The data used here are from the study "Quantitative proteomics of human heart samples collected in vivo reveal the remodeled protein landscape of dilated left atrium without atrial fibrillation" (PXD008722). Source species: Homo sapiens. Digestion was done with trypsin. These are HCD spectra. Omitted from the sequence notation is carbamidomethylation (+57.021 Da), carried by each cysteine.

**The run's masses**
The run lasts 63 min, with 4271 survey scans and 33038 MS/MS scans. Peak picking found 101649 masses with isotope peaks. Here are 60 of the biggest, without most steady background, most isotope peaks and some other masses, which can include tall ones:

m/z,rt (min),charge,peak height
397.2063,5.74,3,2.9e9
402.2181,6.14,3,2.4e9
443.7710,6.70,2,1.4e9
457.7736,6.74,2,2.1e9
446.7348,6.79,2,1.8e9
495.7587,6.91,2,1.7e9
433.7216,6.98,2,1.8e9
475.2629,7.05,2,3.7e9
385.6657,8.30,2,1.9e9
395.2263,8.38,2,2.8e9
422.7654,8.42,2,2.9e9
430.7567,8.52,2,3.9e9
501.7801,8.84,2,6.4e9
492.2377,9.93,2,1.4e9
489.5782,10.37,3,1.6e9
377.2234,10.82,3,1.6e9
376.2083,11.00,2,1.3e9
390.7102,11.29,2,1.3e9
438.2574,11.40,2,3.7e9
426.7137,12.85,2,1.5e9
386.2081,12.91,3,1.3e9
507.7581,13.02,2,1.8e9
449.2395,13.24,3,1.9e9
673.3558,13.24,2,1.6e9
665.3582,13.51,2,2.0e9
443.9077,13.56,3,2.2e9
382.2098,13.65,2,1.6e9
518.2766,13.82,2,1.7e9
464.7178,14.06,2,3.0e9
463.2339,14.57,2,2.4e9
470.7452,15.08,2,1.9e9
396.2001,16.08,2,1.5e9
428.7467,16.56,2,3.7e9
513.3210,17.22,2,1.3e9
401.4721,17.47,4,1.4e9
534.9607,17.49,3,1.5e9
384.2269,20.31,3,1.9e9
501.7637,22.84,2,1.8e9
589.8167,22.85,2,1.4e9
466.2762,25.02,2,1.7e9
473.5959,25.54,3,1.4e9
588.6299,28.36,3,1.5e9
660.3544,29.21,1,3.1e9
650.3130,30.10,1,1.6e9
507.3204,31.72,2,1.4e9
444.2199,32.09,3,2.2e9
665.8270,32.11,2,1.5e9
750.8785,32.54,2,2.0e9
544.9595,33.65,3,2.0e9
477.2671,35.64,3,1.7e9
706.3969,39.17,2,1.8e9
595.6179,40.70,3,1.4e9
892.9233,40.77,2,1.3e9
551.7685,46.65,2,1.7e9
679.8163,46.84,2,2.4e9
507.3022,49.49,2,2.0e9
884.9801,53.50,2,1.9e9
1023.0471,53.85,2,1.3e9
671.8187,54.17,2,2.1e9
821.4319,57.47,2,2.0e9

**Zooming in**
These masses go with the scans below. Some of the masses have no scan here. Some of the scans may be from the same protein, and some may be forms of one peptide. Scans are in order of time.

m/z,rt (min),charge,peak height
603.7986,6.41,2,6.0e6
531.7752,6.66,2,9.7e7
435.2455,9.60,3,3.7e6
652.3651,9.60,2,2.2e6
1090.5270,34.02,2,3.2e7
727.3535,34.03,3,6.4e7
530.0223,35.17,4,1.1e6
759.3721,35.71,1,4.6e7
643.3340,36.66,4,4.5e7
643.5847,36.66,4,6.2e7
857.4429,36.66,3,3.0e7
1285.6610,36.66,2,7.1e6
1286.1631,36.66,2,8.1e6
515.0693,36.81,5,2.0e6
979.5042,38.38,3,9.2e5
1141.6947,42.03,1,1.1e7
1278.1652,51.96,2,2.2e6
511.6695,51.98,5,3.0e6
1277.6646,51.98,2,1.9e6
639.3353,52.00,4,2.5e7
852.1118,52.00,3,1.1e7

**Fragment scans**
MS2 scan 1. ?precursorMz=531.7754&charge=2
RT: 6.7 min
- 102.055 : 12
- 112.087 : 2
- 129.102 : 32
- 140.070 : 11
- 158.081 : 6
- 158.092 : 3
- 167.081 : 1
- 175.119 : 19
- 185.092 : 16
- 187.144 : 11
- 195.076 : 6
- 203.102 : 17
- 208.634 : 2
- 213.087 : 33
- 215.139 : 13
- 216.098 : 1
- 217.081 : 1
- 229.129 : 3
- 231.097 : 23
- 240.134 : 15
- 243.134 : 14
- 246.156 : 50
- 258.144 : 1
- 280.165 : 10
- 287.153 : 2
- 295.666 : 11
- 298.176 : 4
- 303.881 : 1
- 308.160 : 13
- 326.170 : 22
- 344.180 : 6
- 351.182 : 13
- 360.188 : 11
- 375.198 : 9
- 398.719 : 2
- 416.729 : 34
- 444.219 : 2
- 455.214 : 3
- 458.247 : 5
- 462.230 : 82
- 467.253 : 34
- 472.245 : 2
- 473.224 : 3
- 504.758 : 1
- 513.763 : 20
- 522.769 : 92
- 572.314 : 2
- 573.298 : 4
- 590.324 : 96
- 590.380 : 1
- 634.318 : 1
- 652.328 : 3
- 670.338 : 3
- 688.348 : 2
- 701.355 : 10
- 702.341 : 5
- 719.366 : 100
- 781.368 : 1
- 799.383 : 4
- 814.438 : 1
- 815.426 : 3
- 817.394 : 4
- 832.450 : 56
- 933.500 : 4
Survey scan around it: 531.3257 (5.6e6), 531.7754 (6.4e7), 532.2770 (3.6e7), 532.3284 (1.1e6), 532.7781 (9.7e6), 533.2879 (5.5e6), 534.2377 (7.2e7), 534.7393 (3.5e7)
Potential peptides:
- ETLEKSEAR: 0.99
From: Myosin-6 (MYH6, P13533)
Matched peaks:
- 102.055 : 12 a1
- 112.087 : 2 imm R-17
- 129.102 : 32 ?
- 140.070 : 11 ?
- 158.081 : 6 ?
- 158.092 : 3 y1-17
- 167.081 : 1 ?
- 175.119 : 19 y1
- 185.092 : 16 ?
- 187.144 : 11 TL-28 internal
- 195.076 : 6 ?
- 203.102 : 17 a2
- 208.634 : 2 ?
- 213.087 : 33 b2-18
- 215.139 : 13 TL internal
- 216.098 : 1 ?
- 217.081 : 1 SE internal
- 229.129 : 3 y2-17
- 231.097 : 23 b2
- 240.134 : 15 EK-18 internal
- 243.134 : 14 LE internal
- 246.156 : 50 y2
- 258.144 : 1 EK internal
- 280.165 : 10 ?
- 287.153 : 2 y5-17(2+)
- 295.666 : 11 y5(2+)
- 298.176 : 4 ?
- 303.881 : 1 ?
- 308.160 : 13 ?
- 326.170 : 22 b3-18
- 344.180 : 6 b3
- 351.182 : 13 y6-18(2+)
- 360.188 : 11 y6(2+)
- 375.198 : 9 y3
- 398.719 : 2 ?
- 416.729 : 34 y7(2+)
- 444.219 : 2 y4-18
- 455.214 : 3 b4-18
- 458.247 : 5 y8-18(2+)
- 462.230 : 82 y4
- 467.253 : 34 y8(2+)
- 472.245 : 2 ?
- 473.224 : 3 b4
- 504.758 : 1 ?
- 513.763 : 20 ?
- 522.769 : 92 prec-18(2+)
- 572.314 : 2 y5-18
- 573.298 : 4 y5-17
- 590.324 : 96 y5
- 590.380 : 1 ?
- 634.318 : 1 ?
- 652.328 : 3 ?
- 670.338 : 3 b6-18
- 688.348 : 2 b6
- 701.355 : 10 y6-18
- 702.341 : 5 y6-17
- 719.366 : 100 y6
- 781.368 : 1 ?
- 799.383 : 4 b7-18
- 814.438 : 1 y7-18
- 815.426 : 3 y7-17
- 817.394 : 4 b7
- 832.450 : 56 y7
- 933.500 : 4 y8

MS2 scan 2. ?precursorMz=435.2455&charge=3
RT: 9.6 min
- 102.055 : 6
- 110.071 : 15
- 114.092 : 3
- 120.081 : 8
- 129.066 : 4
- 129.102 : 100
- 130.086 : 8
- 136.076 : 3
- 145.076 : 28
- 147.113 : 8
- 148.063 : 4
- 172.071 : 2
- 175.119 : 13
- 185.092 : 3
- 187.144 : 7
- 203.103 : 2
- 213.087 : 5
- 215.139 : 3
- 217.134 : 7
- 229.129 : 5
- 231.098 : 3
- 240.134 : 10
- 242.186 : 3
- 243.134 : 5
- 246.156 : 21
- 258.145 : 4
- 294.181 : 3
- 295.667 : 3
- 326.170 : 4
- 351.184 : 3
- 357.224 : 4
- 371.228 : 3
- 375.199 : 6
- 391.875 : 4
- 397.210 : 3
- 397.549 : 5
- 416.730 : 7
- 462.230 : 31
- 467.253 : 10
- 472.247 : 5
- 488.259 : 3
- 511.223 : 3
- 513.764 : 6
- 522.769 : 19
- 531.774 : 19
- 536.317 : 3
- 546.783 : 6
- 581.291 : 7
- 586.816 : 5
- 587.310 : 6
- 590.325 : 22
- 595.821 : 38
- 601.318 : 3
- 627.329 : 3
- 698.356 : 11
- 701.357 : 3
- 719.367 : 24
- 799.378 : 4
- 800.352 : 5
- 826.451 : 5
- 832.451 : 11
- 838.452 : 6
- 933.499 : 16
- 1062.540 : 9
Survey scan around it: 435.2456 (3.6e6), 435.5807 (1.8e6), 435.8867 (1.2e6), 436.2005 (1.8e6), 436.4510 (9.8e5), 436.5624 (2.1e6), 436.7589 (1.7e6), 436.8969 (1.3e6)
Compared with scan 1, this peptide measures about 241.18 Da heavier. The peaks in common include scan 1's y4, y5, y5(2+), y6, y7, y7(2+), y8 and y8(2+).
Potential peptides:
- IKETLEKSEAR: 0.99
From: Myosin-6 (MYH6, P13533)
Matched peaks:
- 102.055 : 6 imm E
- 110.071 : 15 ?
- 114.092 : 3 ?
- 120.081 : 8 ?
- 129.066 : 4 ?
- 129.102 : 100 ?
- 130.086 : 8 ?
- 136.076 : 3 ?
- 145.076 : 28 ?
- 147.113 : 8 ?
- 148.063 : 4 ?
- 172.071 : 2 ?
- 175.119 : 13 y1
- 185.092 : 3 ?
- 187.144 : 7 TL-28 internal
- 203.103 : 2 ET-28 internal
- 213.087 : 5 ET-18 internal
- 215.139 : 3 TL internal
- 217.134 : 7 ?
- 229.129 : 5 y2-17
- 231.098 : 3 ET internal
- 240.134 : 10 KE-18 internal
- 242.186 : 3 b2
- 243.134 : 5 LE internal
- 246.156 : 21 y2
- 258.145 : 4 KE internal
- 294.181 : 3 ?
- 295.667 : 3 y5(2+)
- 326.170 : 4 ?
- 351.184 : 3 y6-18(2+)
- 357.224 : 4 ?
- 371.228 : 3 b3
- 375.199 : 6 y3
- 391.875 : 4 ?
- 397.210 : 3 ?
- 397.549 : 5 y10(3+)
- 416.730 : 7 y7(2+)
- 462.230 : 31 y4
- 467.253 : 10 y8(2+)
- 472.247 : 5 ?
- 488.259 : 3 ?
- 511.223 : 3 ?
- 513.764 : 6 ?
- 522.769 : 19 y9-18(2+)
- 531.774 : 19 y9(2+)
- 536.317 : 3 ?
- 546.783 : 6 ?
- 581.291 : 7 ?
- 586.816 : 5 y10-18(2+)
- 587.310 : 6 y10-17(2+)
- 590.325 : 22 y5
- 595.821 : 38 y10(2+)
- 601.318 : 3 ?
- 627.329 : 3 ?
- 698.356 : 11 ?
- 701.357 : 3 y6-18
- 719.367 : 24 y6
- 799.378 : 4 ?
- 800.352 : 5 ?
- 826.451 : 5 ?
- 832.451 : 11 y7
- 838.452 : 6 ?
- 933.499 : 16 y8
- 1062.540 : 9 y9

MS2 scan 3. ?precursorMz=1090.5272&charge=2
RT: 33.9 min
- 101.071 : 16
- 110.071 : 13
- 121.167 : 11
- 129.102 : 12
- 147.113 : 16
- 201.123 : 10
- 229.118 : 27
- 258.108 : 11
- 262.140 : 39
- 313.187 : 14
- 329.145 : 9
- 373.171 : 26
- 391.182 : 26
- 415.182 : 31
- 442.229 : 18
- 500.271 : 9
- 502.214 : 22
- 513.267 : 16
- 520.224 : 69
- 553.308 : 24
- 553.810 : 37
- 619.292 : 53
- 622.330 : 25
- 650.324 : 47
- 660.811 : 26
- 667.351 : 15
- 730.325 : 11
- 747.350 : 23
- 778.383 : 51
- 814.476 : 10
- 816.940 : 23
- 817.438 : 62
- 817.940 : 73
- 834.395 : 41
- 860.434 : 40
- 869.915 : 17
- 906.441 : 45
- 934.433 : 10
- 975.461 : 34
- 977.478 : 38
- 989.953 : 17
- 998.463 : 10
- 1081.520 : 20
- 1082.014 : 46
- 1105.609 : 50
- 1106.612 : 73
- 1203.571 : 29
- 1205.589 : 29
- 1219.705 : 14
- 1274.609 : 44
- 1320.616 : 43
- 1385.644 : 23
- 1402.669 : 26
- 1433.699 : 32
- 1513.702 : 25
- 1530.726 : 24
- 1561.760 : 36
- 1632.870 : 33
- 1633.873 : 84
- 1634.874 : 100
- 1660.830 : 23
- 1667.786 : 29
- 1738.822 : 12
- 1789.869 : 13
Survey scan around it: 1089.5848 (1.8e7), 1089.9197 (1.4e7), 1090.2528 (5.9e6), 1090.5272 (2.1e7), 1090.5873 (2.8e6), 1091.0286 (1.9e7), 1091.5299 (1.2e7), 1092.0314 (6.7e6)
Potential peptides:
- ALQEAHQQALDDLQVEEDK: 0.99
From: Myosin-6 (MYH6, P13533)
Matched peaks:
- 101.071 : 16 imm Q
- 110.071 : 13 imm H
- 121.167 : 11 ?
- 129.102 : 12 y1-18
- 147.113 : 16 y1
- 201.123 : 10 LD-28 internal
- 229.118 : 27 LD internal
- 258.108 : 11 QE internal
- 262.140 : 39 y2
- 313.187 : 14 b3
- 329.145 : 9 QEA internal
- 373.171 : 26 y3-18
- 391.182 : 26 y3
- 415.182 : 31 ALDD internal
- 442.229 : 18 b4
- 500.271 : 9 ?
- 502.214 : 22 y4-18
- 513.267 : 16 b5
- 520.224 : 69 y4
- 553.308 : 24 ?
- 553.810 : 37 ?
- 619.292 : 53 y5
- 622.330 : 25 a6
- 650.324 : 47 b6
- 660.811 : 26 b12(2+)
- 667.351 : 15 ?
- 730.325 : 11 y6-17
- 747.350 : 23 y6
- 778.383 : 51 b7
- 814.476 : 10 ?
- 816.940 : 23 ?
- 817.438 : 62 ?
- 817.940 : 73 ?
- 834.395 : 41 y14(2+)
- 860.434 : 40 y7
- 869.915 : 17 y15(2+)
- 906.441 : 45 b8
- 934.433 : 10 y16(2+)
- 975.461 : 34 y8
- 977.478 : 38 b9
- 989.953 : 17 y17-17(2+)
- 998.463 : 10 y17(2+)
- 1081.520 : 20 prec-18(2+)
- 1082.014 : 46 prec-17(2+)
- 1105.609 : 50 ?
- 1106.612 : 73 ?
- 1203.571 : 29 y10
- 1205.589 : 29 b11
- 1219.705 : 14 ?
- 1274.609 : 44 y11
- 1320.616 : 43 b12
- 1385.644 : 23 y12-17
- 1402.669 : 26 y12
- 1433.699 : 32 b13
- 1513.702 : 25 y13-17
- 1530.726 : 24 y13
- 1561.760 : 36 b14
- 1632.870 : 33 ?
- 1633.873 : 84 ?
- 1634.874 : 100 ?
- 1660.830 : 23 b15
- 1667.786 : 29 y14
- 1738.822 : 12 y15
- 1789.869 : 13 b16

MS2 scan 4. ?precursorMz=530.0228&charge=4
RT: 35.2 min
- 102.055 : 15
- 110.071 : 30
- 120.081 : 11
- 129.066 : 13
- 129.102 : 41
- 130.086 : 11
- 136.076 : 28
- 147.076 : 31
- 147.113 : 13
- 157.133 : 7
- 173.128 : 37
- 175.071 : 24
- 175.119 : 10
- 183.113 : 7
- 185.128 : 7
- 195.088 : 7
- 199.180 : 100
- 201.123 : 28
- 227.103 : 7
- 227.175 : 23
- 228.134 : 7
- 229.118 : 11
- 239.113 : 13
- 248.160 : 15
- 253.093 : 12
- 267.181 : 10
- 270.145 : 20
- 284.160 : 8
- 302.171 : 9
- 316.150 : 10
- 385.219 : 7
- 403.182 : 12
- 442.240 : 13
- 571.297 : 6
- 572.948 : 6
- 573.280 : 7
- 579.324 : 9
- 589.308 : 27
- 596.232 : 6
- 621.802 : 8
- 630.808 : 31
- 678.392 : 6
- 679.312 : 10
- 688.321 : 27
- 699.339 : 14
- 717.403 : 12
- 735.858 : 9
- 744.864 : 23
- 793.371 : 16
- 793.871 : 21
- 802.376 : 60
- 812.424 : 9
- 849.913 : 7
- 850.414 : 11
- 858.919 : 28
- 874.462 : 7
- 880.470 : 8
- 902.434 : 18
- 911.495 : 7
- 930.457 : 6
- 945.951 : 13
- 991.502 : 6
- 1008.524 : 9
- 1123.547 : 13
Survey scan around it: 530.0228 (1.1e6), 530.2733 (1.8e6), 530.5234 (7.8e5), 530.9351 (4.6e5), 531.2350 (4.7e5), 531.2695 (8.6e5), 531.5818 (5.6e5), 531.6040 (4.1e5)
Potential peptides:
- LLSSLDIDHN[Deamidated]QYKFGHTK: 0.95
From: Myosin-6 (MYH6, P13533) (or a close relative)
Matched peaks:
- 102.055 : 15 ?
- 110.071 : 30 imm H
- 120.081 : 11 imm F
- 129.066 : 13 ?
- 129.102 : 41 y1-18
- 130.086 : 11 y1-17
- 136.076 : 28 imm Y
- 147.076 : 31 SS-28 internal
- 147.113 : 13 y1
- 157.133 : 7 ?
- 173.128 : 37 LS-28 internal
- 175.071 : 24 SS internal
- 175.119 : 10 ?
- 183.113 : 7 LS-18 internal
- 185.128 : 7 ?
- 195.088 : 7 GH internal
- 199.180 : 100 a2
- 201.123 : 28 LS internal
- 227.103 : 7 ?
- 227.175 : 23 b2
- 228.134 : 7 ?
- 229.118 : 11 LD internal
- 239.113 : 13 HT internal
- 248.160 : 15 y2
- 253.093 : 12 DH internal
- 267.181 : 10 ?
- 270.145 : 20 ?
- 284.160 : 8 ?
- 302.171 : 9 ?
- 316.150 : 10 SLD internal
- 385.219 : 7 y3
- 403.182 : 12 SSLD internal
- 442.240 : 13 y4
- 571.297 : 6 y5-18
- 572.948 : 6 y14(3+)
- 573.280 : 7 y14(3+)+i
- 579.324 : 9 ?
- 589.308 : 27 y5
- 596.232 : 6 ?
- 621.802 : 8 y10-18(2+)
- 630.808 : 31 y10(2+)
- 678.392 : 6 ?
- 679.312 : 10 y11-18(2+)
- 688.321 : 27 y11(2+)
- 699.339 : 14 ?
- 717.403 : 12 y6
- 735.858 : 9 y12-18(2+)
- 744.864 : 23 y12(2+)
- 793.371 : 16 y13-18(2+)
- 793.871 : 21 y13-17(2+)
- 802.376 : 60 y13(2+)
- 812.424 : 9 ?
- 849.913 : 7 y14-18(2+)
- 850.414 : 11 y14-17(2+)
- 858.919 : 28 y14(2+)
- 874.462 : 7 ?
- 880.470 : 8 y7
- 902.434 : 18 y15(2+)
- 911.495 : 7 ?
- 930.457 : 6 ?
- 945.951 : 13 y16(2+)
- 991.502 : 6 y8-17
- 1008.524 : 9 y8
- 1123.547 : 13 y9

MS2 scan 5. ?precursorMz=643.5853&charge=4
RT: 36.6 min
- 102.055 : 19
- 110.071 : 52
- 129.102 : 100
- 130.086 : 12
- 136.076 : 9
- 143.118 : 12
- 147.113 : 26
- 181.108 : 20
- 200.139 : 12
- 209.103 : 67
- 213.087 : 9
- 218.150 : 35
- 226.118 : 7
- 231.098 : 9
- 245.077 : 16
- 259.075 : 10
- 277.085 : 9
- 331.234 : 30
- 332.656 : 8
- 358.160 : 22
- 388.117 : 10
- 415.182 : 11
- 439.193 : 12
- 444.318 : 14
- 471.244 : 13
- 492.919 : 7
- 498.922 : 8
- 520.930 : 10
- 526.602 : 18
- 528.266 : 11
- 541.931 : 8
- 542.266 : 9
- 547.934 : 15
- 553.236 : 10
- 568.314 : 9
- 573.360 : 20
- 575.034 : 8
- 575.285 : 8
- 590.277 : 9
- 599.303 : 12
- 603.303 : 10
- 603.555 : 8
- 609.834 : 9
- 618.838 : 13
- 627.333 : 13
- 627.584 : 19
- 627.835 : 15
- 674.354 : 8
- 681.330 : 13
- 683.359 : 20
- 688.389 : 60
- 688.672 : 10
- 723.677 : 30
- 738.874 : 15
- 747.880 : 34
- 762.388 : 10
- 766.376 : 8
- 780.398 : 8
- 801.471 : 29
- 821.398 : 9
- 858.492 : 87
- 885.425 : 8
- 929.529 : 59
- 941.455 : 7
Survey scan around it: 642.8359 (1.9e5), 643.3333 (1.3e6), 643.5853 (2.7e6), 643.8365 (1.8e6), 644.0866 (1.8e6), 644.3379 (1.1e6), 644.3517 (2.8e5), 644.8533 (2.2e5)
Potential peptides:
- HATENKVKNLTEEM[Oxidation]AGLDEIIAK selected as M+1: 0.99
From: Myosin-6 (MYH6, P13533) (or a close relative)
Matched peaks:
- 102.055 : 19 imm E
- 110.071 : 52 imm H
- 129.102 : 100 y1-18
- 130.086 : 12 y1-17
- 136.076 : 9 ?
- 143.118 : 12 ?
- 147.113 : 26 y1
- 181.108 : 20 a2
- 200.139 : 12 y2-18
- 209.103 : 67 b2
- 213.087 : 9 TE-18 internal
- 218.150 : 35 y2
- 226.118 : 7 ?
- 231.098 : 9 TE internal
- 245.077 : 16 DE internal
- 259.075 : 10 EM[Oxidation]-18 internal
- 277.085 : 9 EM[Oxidation] internal
- 331.234 : 30 y3
- 332.656 : 8 b6-17(2+)
- 358.160 : 22 LDE internal
- 388.117 : 10 ?
- 415.182 : 11 GLDE internal
- 439.193 : 12 b4
- 444.318 : 14 y4
- 471.244 : 13 LDEI internal
- 492.919 : 7 ?
- 498.922 : 8 b13(3+)
- 520.930 : 10 ?
- 526.602 : 18 ?
- 528.266 : 11 ?
- 541.931 : 8 ?
- 542.266 : 9 ?
- 547.934 : 15 b14(3+)
- 553.236 : 10 b5
- 568.314 : 9 b10(2+)
- 573.360 : 20 y5
- 575.034 : 8 ?
- 575.285 : 8 ?
- 590.277 : 9 ?
- 599.303 : 12 ?
- 603.303 : 10 y11(2+)
- 603.555 : 8 ?
- 609.834 : 9 b11-18(2+)
- 618.838 : 13 b11(2+)
- 627.333 : 13 prec-64(4+)
- 627.584 : 19 prec-64(4+)+i
- 627.835 : 15 prec-64(4+)+2i
- 674.354 : 8 b12-18(2+)
- 681.330 : 13 b6
- 683.359 : 20 b12(2+)
- 688.389 : 60 y6
- 688.672 : 10 ?
- 723.677 : 30 ?
- 738.874 : 15 b13-18(2+)
- 747.880 : 34 b13(2+)
- 762.388 : 10 b7-18
- 766.376 : 8 y14-17(2+)
- 780.398 : 8 b7
- 801.471 : 29 y7
- 821.398 : 9 b14(2+)
- 858.492 : 87 y8
- 885.425 : 8 b16(2+)
- 929.529 : 59 y9
- 941.455 : 7 ?

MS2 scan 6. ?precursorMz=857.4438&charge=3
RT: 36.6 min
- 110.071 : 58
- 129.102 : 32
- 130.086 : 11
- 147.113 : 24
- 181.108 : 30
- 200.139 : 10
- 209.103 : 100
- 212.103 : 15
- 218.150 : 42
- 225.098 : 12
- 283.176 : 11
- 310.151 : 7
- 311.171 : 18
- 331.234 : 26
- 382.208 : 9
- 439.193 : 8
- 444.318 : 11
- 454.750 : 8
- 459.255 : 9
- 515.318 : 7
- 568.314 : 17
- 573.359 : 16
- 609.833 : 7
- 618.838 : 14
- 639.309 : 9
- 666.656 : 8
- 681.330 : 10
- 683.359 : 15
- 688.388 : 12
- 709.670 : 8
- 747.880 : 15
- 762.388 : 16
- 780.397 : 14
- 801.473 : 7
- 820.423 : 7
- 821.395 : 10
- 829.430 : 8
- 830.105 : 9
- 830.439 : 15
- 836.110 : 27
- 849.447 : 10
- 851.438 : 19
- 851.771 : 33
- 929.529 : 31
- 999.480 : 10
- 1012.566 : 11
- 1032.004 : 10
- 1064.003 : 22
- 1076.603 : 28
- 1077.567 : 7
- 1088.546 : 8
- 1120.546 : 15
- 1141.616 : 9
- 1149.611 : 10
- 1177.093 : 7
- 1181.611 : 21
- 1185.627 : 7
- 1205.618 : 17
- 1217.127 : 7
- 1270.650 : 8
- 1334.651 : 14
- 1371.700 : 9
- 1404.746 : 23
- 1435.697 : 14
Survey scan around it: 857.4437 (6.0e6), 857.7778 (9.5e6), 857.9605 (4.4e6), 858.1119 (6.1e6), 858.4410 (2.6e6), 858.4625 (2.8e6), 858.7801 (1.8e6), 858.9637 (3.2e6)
Potential peptides:
- HATENKVKNLTEEM[Oxidation]AGLDEIIAK: 0.99
From: Myosin-6 (MYH6, P13533) (or a close relative)
Matched peaks:
- 110.071 : 58 imm H
- 129.102 : 32 y1-18
- 130.086 : 11 y1-17
- 147.113 : 24 y1
- 181.108 : 30 a2
- 200.139 : 10 y2-18
- 209.103 : 100 b2
- 212.103 : 15 ?
- 218.150 : 42 y2
- 225.098 : 12 ?
- 283.176 : 11 ?
- 310.151 : 7 b3
- 311.171 : 18 ?
- 331.234 : 26 y3
- 382.208 : 9 ?
- 439.193 : 8 b4
- 444.318 : 11 y4
- 454.750 : 8 b8(2+)
- 459.255 : 9 ?
- 515.318 : 7 ?
- 568.314 : 17 b10(2+)
- 573.359 : 16 y5
- 609.833 : 7 b11-18(2+)
- 618.838 : 14 b11(2+)
- 639.309 : 9 ?
- 666.656 : 8 ?
- 681.330 : 10 b6
- 683.359 : 15 b12(2+)
- 688.388 : 12 y6
- 709.670 : 8 ?
- 747.880 : 15 b13(2+)
- 762.388 : 16 b7-18
- 780.397 : 14 b7
- 801.473 : 7 y7
- 820.423 : 7 ?
- 821.395 : 10 b14(2+)
- 829.430 : 8 ?
- 830.105 : 9 ?
- 830.439 : 15 ?
- 836.110 : 27 prec-64(3+)
- 849.447 : 10 ?
- 851.438 : 19 prec-18(3+)
- 851.771 : 33 prec-17(3+)
- 929.529 : 31 y9
- 999.480 : 10 b18(2+)
- 1012.566 : 11 y10-64
- 1032.004 : 10 ?
- 1064.003 : 22 b19(2+)
- 1076.603 : 28 ?
- 1077.567 : 7 ?
- 1088.546 : 8 ?
- 1120.546 : 15 b20(2+)
- 1141.616 : 9 y11-64
- 1149.611 : 10 y21-64(2+)
- 1177.093 : 7 b21(2+)
- 1181.611 : 21 y21(2+)
- 1185.627 : 7 ?
- 1205.618 : 17 y11
- 1217.127 : 7 y22(2+)
- 1270.650 : 8 y12-64
- 1334.651 : 14 y12
- 1371.700 : 9 y13-64
- 1404.746 : 23 ?
- 1435.697 : 14 y13

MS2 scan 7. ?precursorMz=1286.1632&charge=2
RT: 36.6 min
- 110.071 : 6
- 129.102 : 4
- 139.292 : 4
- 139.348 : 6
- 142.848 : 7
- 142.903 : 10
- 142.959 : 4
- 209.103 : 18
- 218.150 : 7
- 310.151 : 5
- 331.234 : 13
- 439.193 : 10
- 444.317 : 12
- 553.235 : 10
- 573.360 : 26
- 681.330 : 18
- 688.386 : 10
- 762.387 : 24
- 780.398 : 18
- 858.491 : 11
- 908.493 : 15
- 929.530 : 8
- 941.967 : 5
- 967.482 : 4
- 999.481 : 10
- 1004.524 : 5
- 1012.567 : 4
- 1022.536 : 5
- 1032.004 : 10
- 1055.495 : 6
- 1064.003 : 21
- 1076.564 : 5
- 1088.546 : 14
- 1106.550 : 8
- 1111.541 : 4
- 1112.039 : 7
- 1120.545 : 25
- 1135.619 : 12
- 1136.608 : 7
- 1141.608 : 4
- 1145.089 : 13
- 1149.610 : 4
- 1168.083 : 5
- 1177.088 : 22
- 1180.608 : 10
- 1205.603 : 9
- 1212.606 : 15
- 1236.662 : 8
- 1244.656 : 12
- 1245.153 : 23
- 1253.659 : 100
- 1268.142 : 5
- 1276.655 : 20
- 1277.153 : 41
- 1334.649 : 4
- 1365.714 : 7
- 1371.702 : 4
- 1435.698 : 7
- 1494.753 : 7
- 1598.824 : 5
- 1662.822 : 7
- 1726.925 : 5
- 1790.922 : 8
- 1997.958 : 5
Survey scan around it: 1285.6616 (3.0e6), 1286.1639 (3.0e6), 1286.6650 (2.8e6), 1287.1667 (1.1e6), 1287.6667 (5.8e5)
Potential peptides:
- HATENKVKNLTEEM[Oxidation]AGLDEIIAK selected as M+1: 0.99
From: Myosin-6 (MYH6, P13533) (or a close relative)
Matched peaks:
- 110.071 : 6 imm H
- 129.102 : 4 y1-18
- 139.292 : 4 ?
- 139.348 : 6 ?
- 142.848 : 7 ?
- 142.903 : 10 ?
- 142.959 : 4 ?
- 209.103 : 18 b2
- 218.150 : 7 y2
- 310.151 : 5 b3
- 331.234 : 13 y3
- 439.193 : 10 b4
- 444.317 : 12 y4
- 553.235 : 10 b5
- 573.360 : 26 y5
- 681.330 : 18 b6
- 688.386 : 10 y6
- 762.387 : 24 b7-18
- 780.398 : 18 b7
- 858.491 : 11 y8
- 908.493 : 15 b8
- 929.530 : 8 y9
- 941.967 : 5 b17(2+)
- 967.482 : 4 ?
- 999.481 : 10 b18(2+)
- 1004.524 : 5 b9-18
- 1012.567 : 4 y10-64
- 1022.536 : 5 b9
- 1032.004 : 10 ?
- 1055.495 : 6 b19-17(2+)
- 1064.003 : 21 b19(2+)
- 1076.564 : 5 y10
- 1088.546 : 14 ?
- 1106.550 : 8 ?
- 1111.541 : 4 b20-18(2+)
- 1112.039 : 7 b20-17(2+)
- 1120.545 : 25 b20(2+)
- 1135.619 : 12 b10
- 1136.608 : 7 ?
- 1141.608 : 4 y11-64
- 1145.089 : 13 ?
- 1149.610 : 4 ?
- 1168.083 : 5 b21-18(2+)
- 1177.088 : 22 b21(2+)
- 1180.608 : 10 ?
- 1205.603 : 9 y11
- 1212.606 : 15 b22(2+)
- 1236.662 : 8 b11
- 1244.656 : 12 ?
- 1245.153 : 23 ?
- 1253.659 : 100 prec-64(2+)
- 1268.142 : 5 ?
- 1276.655 : 20 prec-18(2+)
- 1277.153 : 41 prec-17(2+)
- 1334.649 : 4 y12
- 1365.714 : 7 b12
- 1371.702 : 4 y13-64
- 1435.698 : 7 y13
- 1494.753 : 7 b13
- 1598.824 : 5 y15-64
- 1662.822 : 7 y15
- 1726.925 : 5 y16-64
- 1790.922 : 8 y16
- 1997.958 : 5 b18

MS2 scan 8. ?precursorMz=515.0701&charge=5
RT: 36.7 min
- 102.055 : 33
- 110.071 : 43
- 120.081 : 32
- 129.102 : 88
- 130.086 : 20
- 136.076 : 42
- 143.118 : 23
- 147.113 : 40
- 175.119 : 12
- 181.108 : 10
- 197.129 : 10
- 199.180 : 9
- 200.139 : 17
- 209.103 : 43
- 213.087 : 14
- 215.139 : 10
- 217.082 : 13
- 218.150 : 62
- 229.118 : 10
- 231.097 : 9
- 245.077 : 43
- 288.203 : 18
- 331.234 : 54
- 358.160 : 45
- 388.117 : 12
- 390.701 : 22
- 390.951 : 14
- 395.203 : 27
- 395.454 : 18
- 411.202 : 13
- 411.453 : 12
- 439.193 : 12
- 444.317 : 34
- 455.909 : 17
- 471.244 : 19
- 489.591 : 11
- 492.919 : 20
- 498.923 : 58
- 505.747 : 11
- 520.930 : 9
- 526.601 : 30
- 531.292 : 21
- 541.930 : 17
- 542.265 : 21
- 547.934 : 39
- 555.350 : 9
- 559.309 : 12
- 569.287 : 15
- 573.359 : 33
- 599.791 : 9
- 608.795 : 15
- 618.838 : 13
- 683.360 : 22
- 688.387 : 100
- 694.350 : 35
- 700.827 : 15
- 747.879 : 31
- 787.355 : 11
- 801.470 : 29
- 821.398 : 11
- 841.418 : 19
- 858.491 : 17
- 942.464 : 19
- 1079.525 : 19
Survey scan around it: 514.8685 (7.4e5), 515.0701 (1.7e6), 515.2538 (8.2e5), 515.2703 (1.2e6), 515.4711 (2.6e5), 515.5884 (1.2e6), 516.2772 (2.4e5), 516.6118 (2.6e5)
Potential peptides:
- HATENKVKNLTEEM[Oxidation]AGLDEIIAK selected as M+1: 0.99
From: Myosin-6 (MYH6, P13533) (or a close relative)
Matched peaks:
- 102.055 : 33 imm E
- 110.071 : 43 imm H
- 120.081 : 32 ?
- 129.102 : 88 y1-18
- 130.086 : 20 y1-17
- 136.076 : 42 ?
- 143.118 : 23 ?
- 147.113 : 40 y1
- 175.119 : 12 ?
- 181.108 : 10 a2
- 197.129 : 10 LT-18 internal
- 199.180 : 9 ?
- 200.139 : 17 y2-18
- 209.103 : 43 b2
- 213.087 : 14 TE-18 internal
- 215.139 : 10 LT internal
- 217.082 : 13 DE-28 internal
- 218.150 : 62 y2
- 229.118 : 10 LD internal
- 231.097 : 9 TE internal
- 245.077 : 43 DE internal
- 288.203 : 18 ?
- 331.234 : 54 y3
- 358.160 : 45 LDE internal
- 388.117 : 12 ?
- 390.701 : 22 b7(2+)
- 390.951 : 14 ?
- 395.203 : 27 ?
- 395.454 : 18 ?
- 411.202 : 13 ?
- 411.453 : 12 ?
- 439.193 : 12 b4
- 444.317 : 34 y4
- 455.909 : 17 b12(3+)
- 471.244 : 19 LDEI internal
- 489.591 : 11 ?
- 492.919 : 20 ?
- 498.923 : 58 b13(3+)
- 505.747 : 11 ?
- 520.930 : 9 ?
- 526.601 : 30 ?
- 531.292 : 21 ?
- 541.930 : 17 ?
- 542.265 : 21 ?
- 547.934 : 39 b14(3+)
- 555.350 : 9 y5-18
- 559.309 : 12 b10-18(2+)
- 569.287 : 15 ?
- 573.359 : 33 y5
- 599.791 : 9 ?
- 608.795 : 15 ?
- 618.838 : 13 b11(2+)
- 683.360 : 22 b12(2+)
- 688.387 : 100 y6
- 694.350 : 35 ?
- 700.827 : 15 ?
- 747.879 : 31 b13(2+)
- 787.355 : 11 ?
- 801.470 : 29 y7
- 821.398 : 11 b14(2+)
- 841.418 : 19 ?
- 858.491 : 17 y8
- 942.464 : 19 ?
- 1079.525 : 19 ?

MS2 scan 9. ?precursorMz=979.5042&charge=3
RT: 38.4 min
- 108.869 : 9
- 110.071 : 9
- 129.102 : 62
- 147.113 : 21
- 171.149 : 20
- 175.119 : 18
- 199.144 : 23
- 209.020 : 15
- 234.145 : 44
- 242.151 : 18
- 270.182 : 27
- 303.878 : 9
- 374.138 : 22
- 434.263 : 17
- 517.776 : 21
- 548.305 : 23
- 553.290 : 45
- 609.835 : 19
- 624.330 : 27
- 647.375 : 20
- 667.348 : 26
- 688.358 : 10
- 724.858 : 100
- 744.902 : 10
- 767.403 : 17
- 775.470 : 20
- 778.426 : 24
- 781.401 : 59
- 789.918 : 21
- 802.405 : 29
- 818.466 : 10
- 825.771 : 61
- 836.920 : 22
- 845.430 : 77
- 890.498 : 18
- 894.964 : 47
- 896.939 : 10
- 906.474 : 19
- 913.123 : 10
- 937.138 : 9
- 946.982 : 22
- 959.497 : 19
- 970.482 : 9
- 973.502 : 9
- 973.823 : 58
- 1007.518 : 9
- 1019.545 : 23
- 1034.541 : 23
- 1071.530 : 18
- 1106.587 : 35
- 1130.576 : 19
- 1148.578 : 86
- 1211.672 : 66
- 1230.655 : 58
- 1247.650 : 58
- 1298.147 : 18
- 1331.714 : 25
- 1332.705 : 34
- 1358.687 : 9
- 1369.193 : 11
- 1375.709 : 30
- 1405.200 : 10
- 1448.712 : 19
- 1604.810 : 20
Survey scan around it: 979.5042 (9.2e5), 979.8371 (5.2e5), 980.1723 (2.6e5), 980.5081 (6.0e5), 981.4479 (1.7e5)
Potential peptides:
- KALQEAHQQALDDLQVEEDKVNSLSK: 0.99
From: Myosin-6 (MYH6, P13533)
Matched peaks:
- 108.869 : 9 ?
- 110.071 : 9 imm H
- 129.102 : 62 y1-18
- 147.113 : 21 y1
- 171.149 : 20 ?
- 175.119 : 18 ?
- 199.144 : 23 ?
- 209.020 : 15 ?
- 234.145 : 44 y2
- 242.151 : 18 LQ internal
- 270.182 : 27 ?
- 303.878 : 9 ?
- 374.138 : 22 ?
- 434.263 : 17 y4
- 517.776 : 21 b9(2+)
- 548.305 : 23 y5
- 553.290 : 45 b10(2+)
- 609.835 : 19 b11(2+)
- 624.330 : 27 y11(2+)
- 647.375 : 20 y6
- 667.348 : 26 b12(2+)
- 688.358 : 10 y12(2+)
- 724.858 : 100 b13(2+)
- 744.902 : 10 y13(2+)
- 767.403 : 17 ?
- 775.470 : 20 y7
- 778.426 : 24 b7
- 781.401 : 59 b14(2+)
- 789.918 : 21 ?
- 802.405 : 29 y14(2+)
- 818.466 : 10 ?
- 825.771 : 61 ?
- 836.920 : 22 b15-17(2+)
- 845.430 : 77 b15(2+)
- 890.498 : 18 y8
- 894.964 : 47 b16(2+)
- 896.939 : 10 ?
- 906.474 : 19 b8
- 913.123 : 10 y24(3+)
- 937.138 : 9 ?
- 946.982 : 22 ?
- 959.497 : 19 b17(2+)
- 970.482 : 9 ?
- 973.502 : 9 prec-18(3+)
- 973.823 : 58 prec-17(3+)
- 1007.518 : 9 y18-17(2+)
- 1019.545 : 23 y9
- 1034.541 : 23 b9
- 1071.530 : 18 y19-17(2+)
- 1106.587 : 35 ?
- 1130.576 : 19 y10-18
- 1148.578 : 86 y10
- 1211.672 : 66 ?
- 1230.655 : 58 ?
- 1247.650 : 58 y11
- 1298.147 : 18 ?
- 1331.714 : 25 ?
- 1332.705 : 34 ?
- 1358.687 : 9 y12-17
- 1369.193 : 11 y24(2+)
- 1375.709 : 30 y12
- 1405.200 : 10 ?
- 1448.712 : 19 b13
- 1604.810 : 20 ?

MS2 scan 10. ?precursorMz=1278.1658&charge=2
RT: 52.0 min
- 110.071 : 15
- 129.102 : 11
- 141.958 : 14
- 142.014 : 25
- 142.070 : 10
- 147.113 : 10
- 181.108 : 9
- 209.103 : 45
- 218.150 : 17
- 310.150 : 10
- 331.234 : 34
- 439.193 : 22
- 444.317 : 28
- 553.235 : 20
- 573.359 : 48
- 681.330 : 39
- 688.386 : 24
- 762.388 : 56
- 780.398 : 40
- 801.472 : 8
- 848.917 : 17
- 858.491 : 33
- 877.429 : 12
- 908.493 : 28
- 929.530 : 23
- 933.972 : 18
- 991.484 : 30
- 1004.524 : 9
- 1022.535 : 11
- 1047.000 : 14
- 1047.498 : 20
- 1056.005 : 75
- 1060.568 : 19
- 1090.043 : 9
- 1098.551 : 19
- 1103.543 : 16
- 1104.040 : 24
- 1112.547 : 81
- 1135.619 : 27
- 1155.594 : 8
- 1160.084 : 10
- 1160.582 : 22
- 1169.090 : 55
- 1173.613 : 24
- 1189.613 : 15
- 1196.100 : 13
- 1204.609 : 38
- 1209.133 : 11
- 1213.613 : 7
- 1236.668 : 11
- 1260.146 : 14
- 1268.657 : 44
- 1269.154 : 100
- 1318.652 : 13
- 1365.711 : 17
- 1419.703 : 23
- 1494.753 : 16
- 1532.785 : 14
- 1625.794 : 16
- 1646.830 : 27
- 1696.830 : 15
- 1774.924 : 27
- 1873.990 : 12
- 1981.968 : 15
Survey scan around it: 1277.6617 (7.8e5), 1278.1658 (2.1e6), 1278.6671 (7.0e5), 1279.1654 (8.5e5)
Potential peptides:
- HATENKVKNLTEEMAGLDEIIAK selected as M+1: 0.99
From: Myosin-6 (MYH6, P13533) (or a close relative)
Matched peaks:
- 110.071 : 15 imm H
- 129.102 : 11 y1-18
- 141.958 : 14 ?
- 142.014 : 25 ?
- 142.070 : 10 ?
- 147.113 : 10 y1
- 181.108 : 9 a2
- 209.103 : 45 b2
- 218.150 : 17 y2
- 310.150 : 10 b3
- 331.234 : 34 y3
- 439.193 : 22 b4
- 444.317 : 28 y4
- 553.235 : 20 b5
- 573.359 : 48 y5
- 681.330 : 39 b6
- 688.386 : 24 y6
- 762.388 : 56 b7-18
- 780.398 : 40 b7
- 801.472 : 8 y7
- 848.917 : 17 b15(2+)
- 858.491 : 33 y8
- 877.429 : 12 b16(2+)
- 908.493 : 28 b8
- 929.530 : 23 y9
- 933.972 : 18 b17(2+)
- 991.484 : 30 b18(2+)
- 1004.524 : 9 b9-18
- 1022.535 : 11 b9
- 1047.000 : 14 b19-18(2+)
- 1047.498 : 20 b19-17(2+)
- 1056.005 : 75 b19(2+)
- 1060.568 : 19 y10
- 1090.043 : 9 ?
- 1098.551 : 19 ?
- 1103.543 : 16 b20-18(2+)
- 1104.040 : 24 b20-17(2+)
- 1112.547 : 81 b20(2+)
- 1135.619 : 27 b10
- 1155.594 : 8 ?
- 1160.084 : 10 b21-18(2+)
- 1160.582 : 22 b21-17(2+)
- 1169.090 : 55 b21(2+)
- 1173.613 : 24 y21(2+)
- 1189.613 : 15 y11
- 1196.100 : 13 b22-17(2+)
- 1204.609 : 38 b22(2+)
- 1209.133 : 11 y22(2+)
- 1213.613 : 7 ?
- 1236.668 : 11 b11
- 1260.146 : 14 ?
- 1268.657 : 44 prec-18(2+)
- 1269.154 : 100 prec-17(2+)
- 1318.652 : 13 y12
- 1365.711 : 17 b12
- 1419.703 : 23 y13
- 1494.753 : 16 b13
- 1532.785 : 14 y14
- 1625.794 : 16 b14
- 1646.830 : 27 y15
- 1696.830 : 15 b15
- 1774.924 : 27 y16
- 1873.990 : 12 y17
- 1981.968 : 15 b18

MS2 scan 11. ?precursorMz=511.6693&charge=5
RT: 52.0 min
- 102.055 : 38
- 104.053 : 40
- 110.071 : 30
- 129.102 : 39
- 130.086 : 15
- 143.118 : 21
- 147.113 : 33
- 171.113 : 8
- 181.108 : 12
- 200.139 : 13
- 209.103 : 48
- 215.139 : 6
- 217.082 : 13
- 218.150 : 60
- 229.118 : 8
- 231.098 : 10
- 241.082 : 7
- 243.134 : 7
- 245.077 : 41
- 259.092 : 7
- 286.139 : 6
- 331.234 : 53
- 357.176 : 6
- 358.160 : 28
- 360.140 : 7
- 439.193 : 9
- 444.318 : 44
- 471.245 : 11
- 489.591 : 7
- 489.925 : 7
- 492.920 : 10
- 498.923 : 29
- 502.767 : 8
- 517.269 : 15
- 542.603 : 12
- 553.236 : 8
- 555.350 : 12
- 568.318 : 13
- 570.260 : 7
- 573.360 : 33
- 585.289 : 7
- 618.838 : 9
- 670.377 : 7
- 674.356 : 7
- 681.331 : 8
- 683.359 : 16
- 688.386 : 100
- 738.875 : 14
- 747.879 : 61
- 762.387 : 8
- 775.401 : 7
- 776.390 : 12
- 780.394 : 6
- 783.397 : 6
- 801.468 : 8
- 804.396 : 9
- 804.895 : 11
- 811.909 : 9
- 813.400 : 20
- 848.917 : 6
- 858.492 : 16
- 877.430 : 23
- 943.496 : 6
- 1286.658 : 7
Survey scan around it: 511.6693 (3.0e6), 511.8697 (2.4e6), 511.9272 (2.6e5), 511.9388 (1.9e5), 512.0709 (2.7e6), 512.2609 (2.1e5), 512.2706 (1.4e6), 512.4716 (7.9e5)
Compared with scan 6, this peptide measures about 16.00 Da lighter. The peaks in common include scan 6's b13(2+), y1, y2, y3, y4, y5, y6 and y7. Moved by the same mass, divided by the ion's charge: that scan's b14(2+) to 813.400.
Potential peptides:
- HATENKVKNLTEEMAGLDEIIAK: 0.99
From: Myosin-6 (MYH6, P13533) (or a close relative)
Matched peaks:
- 102.055 : 38 imm E
- 104.053 : 40 imm M
- 110.071 : 30 imm H
- 129.102 : 39 y1-18
- 130.086 : 15 y1-17
- 143.118 : 21 GL-28 internal
- 147.113 : 33 y1
- 171.113 : 8 GL internal
- 181.108 : 12 a2
- 200.139 : 13 y2-18
- 209.103 : 48 b2
- 215.139 : 6 LT internal
- 217.082 : 13 DE-28 internal
- 218.150 : 60 y2
- 229.118 : 8 LD internal
- 231.098 : 10 TE internal
- 241.082 : 7 EE-18 internal
- 243.134 : 7 EI internal
- 245.077 : 41 DE internal
- 259.092 : 7 EE internal
- 286.139 : 6 GLD internal
- 331.234 : 53 y3
- 357.176 : 6 AGLD internal
- 358.160 : 28 LDE internal
- 360.140 : 7 TEE internal
- 439.193 : 9 b4
- 444.318 : 44 y4
- 471.245 : 11 LDEI internal
- 489.591 : 7 ?
- 489.925 : 7 ?
- 492.920 : 10 ?
- 498.923 : 29 b13(3+)
- 502.767 : 8 b9-18(2+)
- 517.269 : 15 ?
- 542.603 : 12 b14(3+)
- 553.236 : 8 b5
- 555.350 : 12 y5-18
- 568.318 : 13 b10(2+)
- 570.260 : 7 ?
- 573.360 : 33 y5
- 585.289 : 7 b16(3+)
- 618.838 : 9 b11(2+)
- 670.377 : 7 y6-18
- 674.356 : 7 b12-18(2+)
- 681.331 : 8 b6
- 683.359 : 16 b12(2+)
- 688.386 : 100 y6
- 738.875 : 14 b13-18(2+)
- 747.879 : 61 b13(2+)
- 762.387 : 8 b7-18
- 775.401 : 7 ?
- 776.390 : 12 ?
- 780.394 : 6 b7
- 783.397 : 6 ?
- 801.468 : 8 y7
- 804.396 : 9 b14-18(2+)
- 804.895 : 11 b14-18(2+)+i
- 811.909 : 9 ?
- 813.400 : 20 b14(2+)
- 848.917 : 6 b15(2+)
- 858.492 : 16 y8
- 877.430 : 23 b16(2+)
- 943.496 : 6 ?
- 1286.658 : 7 ?

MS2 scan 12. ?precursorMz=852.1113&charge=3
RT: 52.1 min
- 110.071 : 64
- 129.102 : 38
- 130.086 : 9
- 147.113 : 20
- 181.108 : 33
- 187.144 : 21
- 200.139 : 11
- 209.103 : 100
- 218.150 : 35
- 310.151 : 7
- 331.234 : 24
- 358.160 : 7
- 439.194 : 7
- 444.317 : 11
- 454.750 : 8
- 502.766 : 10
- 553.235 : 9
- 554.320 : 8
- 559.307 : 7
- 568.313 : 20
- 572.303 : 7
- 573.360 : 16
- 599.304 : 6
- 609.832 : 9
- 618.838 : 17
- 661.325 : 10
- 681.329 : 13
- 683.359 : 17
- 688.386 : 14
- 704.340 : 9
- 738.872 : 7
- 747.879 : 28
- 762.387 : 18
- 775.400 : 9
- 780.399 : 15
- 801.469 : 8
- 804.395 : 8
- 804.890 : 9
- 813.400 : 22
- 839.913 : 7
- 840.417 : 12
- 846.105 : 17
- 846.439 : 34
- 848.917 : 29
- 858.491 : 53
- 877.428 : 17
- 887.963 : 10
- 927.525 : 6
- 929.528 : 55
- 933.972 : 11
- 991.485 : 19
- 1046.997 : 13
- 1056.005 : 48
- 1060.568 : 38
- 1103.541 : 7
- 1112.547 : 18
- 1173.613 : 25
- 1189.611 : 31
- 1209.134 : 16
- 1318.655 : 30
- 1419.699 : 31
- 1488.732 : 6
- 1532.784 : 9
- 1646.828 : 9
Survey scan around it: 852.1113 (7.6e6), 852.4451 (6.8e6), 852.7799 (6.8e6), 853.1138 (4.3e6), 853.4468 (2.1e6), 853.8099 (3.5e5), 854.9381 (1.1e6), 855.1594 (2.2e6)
The same neutral mass as scan 11, at another charge and at about the same time. The peaks in common include that scan's y1, y2, y3, y4, y5, y6, y7 and y8.
Potential peptides:
- HATENKVKNLTEEMAGLDEIIAK: 0.99
From: Myosin-6 (MYH6, P13533) (or a close relative)
Matched peaks:
- 110.071 : 64 imm H
- 129.102 : 38 y1-18
- 130.086 : 9 y1-17
- 147.113 : 20 y1
- 181.108 : 33 a2
- 187.144 : 21 ?
- 200.139 : 11 y2-18
- 209.103 : 100 b2
- 218.150 : 35 y2
- 310.151 : 7 b3
- 331.234 : 24 y3
- 358.160 : 7 LDE internal
- 439.194 : 7 b4
- 444.317 : 11 y4
- 454.750 : 8 b8(2+)
- 502.766 : 10 b9-18(2+)
- 553.235 : 9 b5
- 554.320 : 8 ?
- 559.307 : 7 b10-18(2+)
- 568.313 : 20 b10(2+)
- 572.303 : 7 ?
- 573.360 : 16 y5
- 599.304 : 6 ?
- 609.832 : 9 b11-18(2+)
- 618.838 : 17 b11(2+)
- 661.325 : 10 ?
- 681.329 : 13 b6
- 683.359 : 17 b12(2+)
- 688.386 : 14 y6
- 704.340 : 9 ?
- 738.872 : 7 b13-18(2+)
- 747.879 : 28 b13(2+)
- 762.387 : 18 b7-18
- 775.400 : 9 ?
- 780.399 : 15 b7
- 801.469 : 8 y7
- 804.395 : 8 b14-18(2+)
- 804.890 : 9 b14-17(2+)
- 813.400 : 22 b14(2+)
- 839.913 : 7 b15-18(2+)
- 840.417 : 12 b15-18(2+)+i
- 846.105 : 17 prec-18(3+)
- 846.439 : 34 prec-17(3+)
- 848.917 : 29 b15(2+)
- 858.491 : 53 y8
- 877.428 : 17 b16(2+)
- 887.963 : 10 y16(2+)
- 927.525 : 6 ?
- 929.528 : 55 y9
- 933.972 : 11 b17(2+)
- 991.485 : 19 b18(2+)
- 1046.997 : 13 b19-18(2+)
- 1056.005 : 48 b19(2+)
- 1060.568 : 38 y10
- 1103.541 : 7 b20-18(2+)
- 1112.547 : 18 b20(2+)
- 1173.613 : 25 y21(2+)
- 1189.611 : 31 y11
- 1209.134 : 16 y22(2+)
- 1318.655 : 30 y12
- 1419.699 : 31 y13
- 1488.732 : 6 ?
- 1532.784 : 9 y14
- 1646.828 : 9 y15

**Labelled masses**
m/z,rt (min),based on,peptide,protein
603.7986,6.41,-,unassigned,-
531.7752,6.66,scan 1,ETLEKSEAR,MYH6
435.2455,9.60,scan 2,IKETLEKSEAR,MYH6
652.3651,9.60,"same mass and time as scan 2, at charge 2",IKETLEKSEAR,MYH6
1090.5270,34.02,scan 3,ALQEAHQQALDDLQVEEDK,MYH6
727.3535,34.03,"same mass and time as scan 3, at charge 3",ALQEAHQQALDDLQVEEDK,MYH6
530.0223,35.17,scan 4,LLSSLDIDHN[Deamidated]QYKFGHTK,MYH6 (or a close relative)
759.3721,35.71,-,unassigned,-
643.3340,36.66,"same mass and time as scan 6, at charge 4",HATENKVKNLTEEM[Oxidation]AGLDEIIAK,MYH6 (or a close relative)
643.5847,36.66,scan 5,HATENKVKNLTEEM[Oxidation]AGLDEIIAK selected as M+1,MYH6 (or a close relative)
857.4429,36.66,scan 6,HATENKVKNLTEEM[Oxidation]AGLDEIIAK,MYH6 (or a close relative)
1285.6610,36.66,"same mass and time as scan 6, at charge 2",HATENKVKNLTEEM[Oxidation]AGLDEIIAK,MYH6 (or a close relative)
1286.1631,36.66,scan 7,HATENKVKNLTEEM[Oxidation]AGLDEIIAK selected as M+1,MYH6 (or a close relative)
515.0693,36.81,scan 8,HATENKVKNLTEEM[Oxidation]AGLDEIIAK selected as M+1,MYH6 (or a close relative)
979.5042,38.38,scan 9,KALQEAHQQALDDLQVEEDKVNSLSK,MYH6
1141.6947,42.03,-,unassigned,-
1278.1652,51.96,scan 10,HATENKVKNLTEEMAGLDEIIAK selected as M+1,MYH6 (or a close relative)
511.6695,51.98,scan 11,HATENKVKNLTEEMAGLDEIIAK,MYH6 (or a close relative)
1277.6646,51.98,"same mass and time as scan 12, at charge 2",HATENKVKNLTEEMAGLDEIIAK,MYH6 (or a close relative)
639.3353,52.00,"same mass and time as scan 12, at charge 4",HATENKVKNLTEEMAGLDEIIAK,MYH6 (or a close relative)
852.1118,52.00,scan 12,HATENKVKNLTEEMAGLDEIIAK,MYH6 (or a close relative)

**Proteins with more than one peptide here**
- Scans 1, 2, 3, 4, 5, 6, 7, 8, 9, 10, 11 and 12: 6 peptides of Myosin-6 (MYH6, P13533). These scans cover residues 747-764, 861-871, 971-993 and 999-1024 of its 1939 residues. 2 of the peptides could also come from a close relative.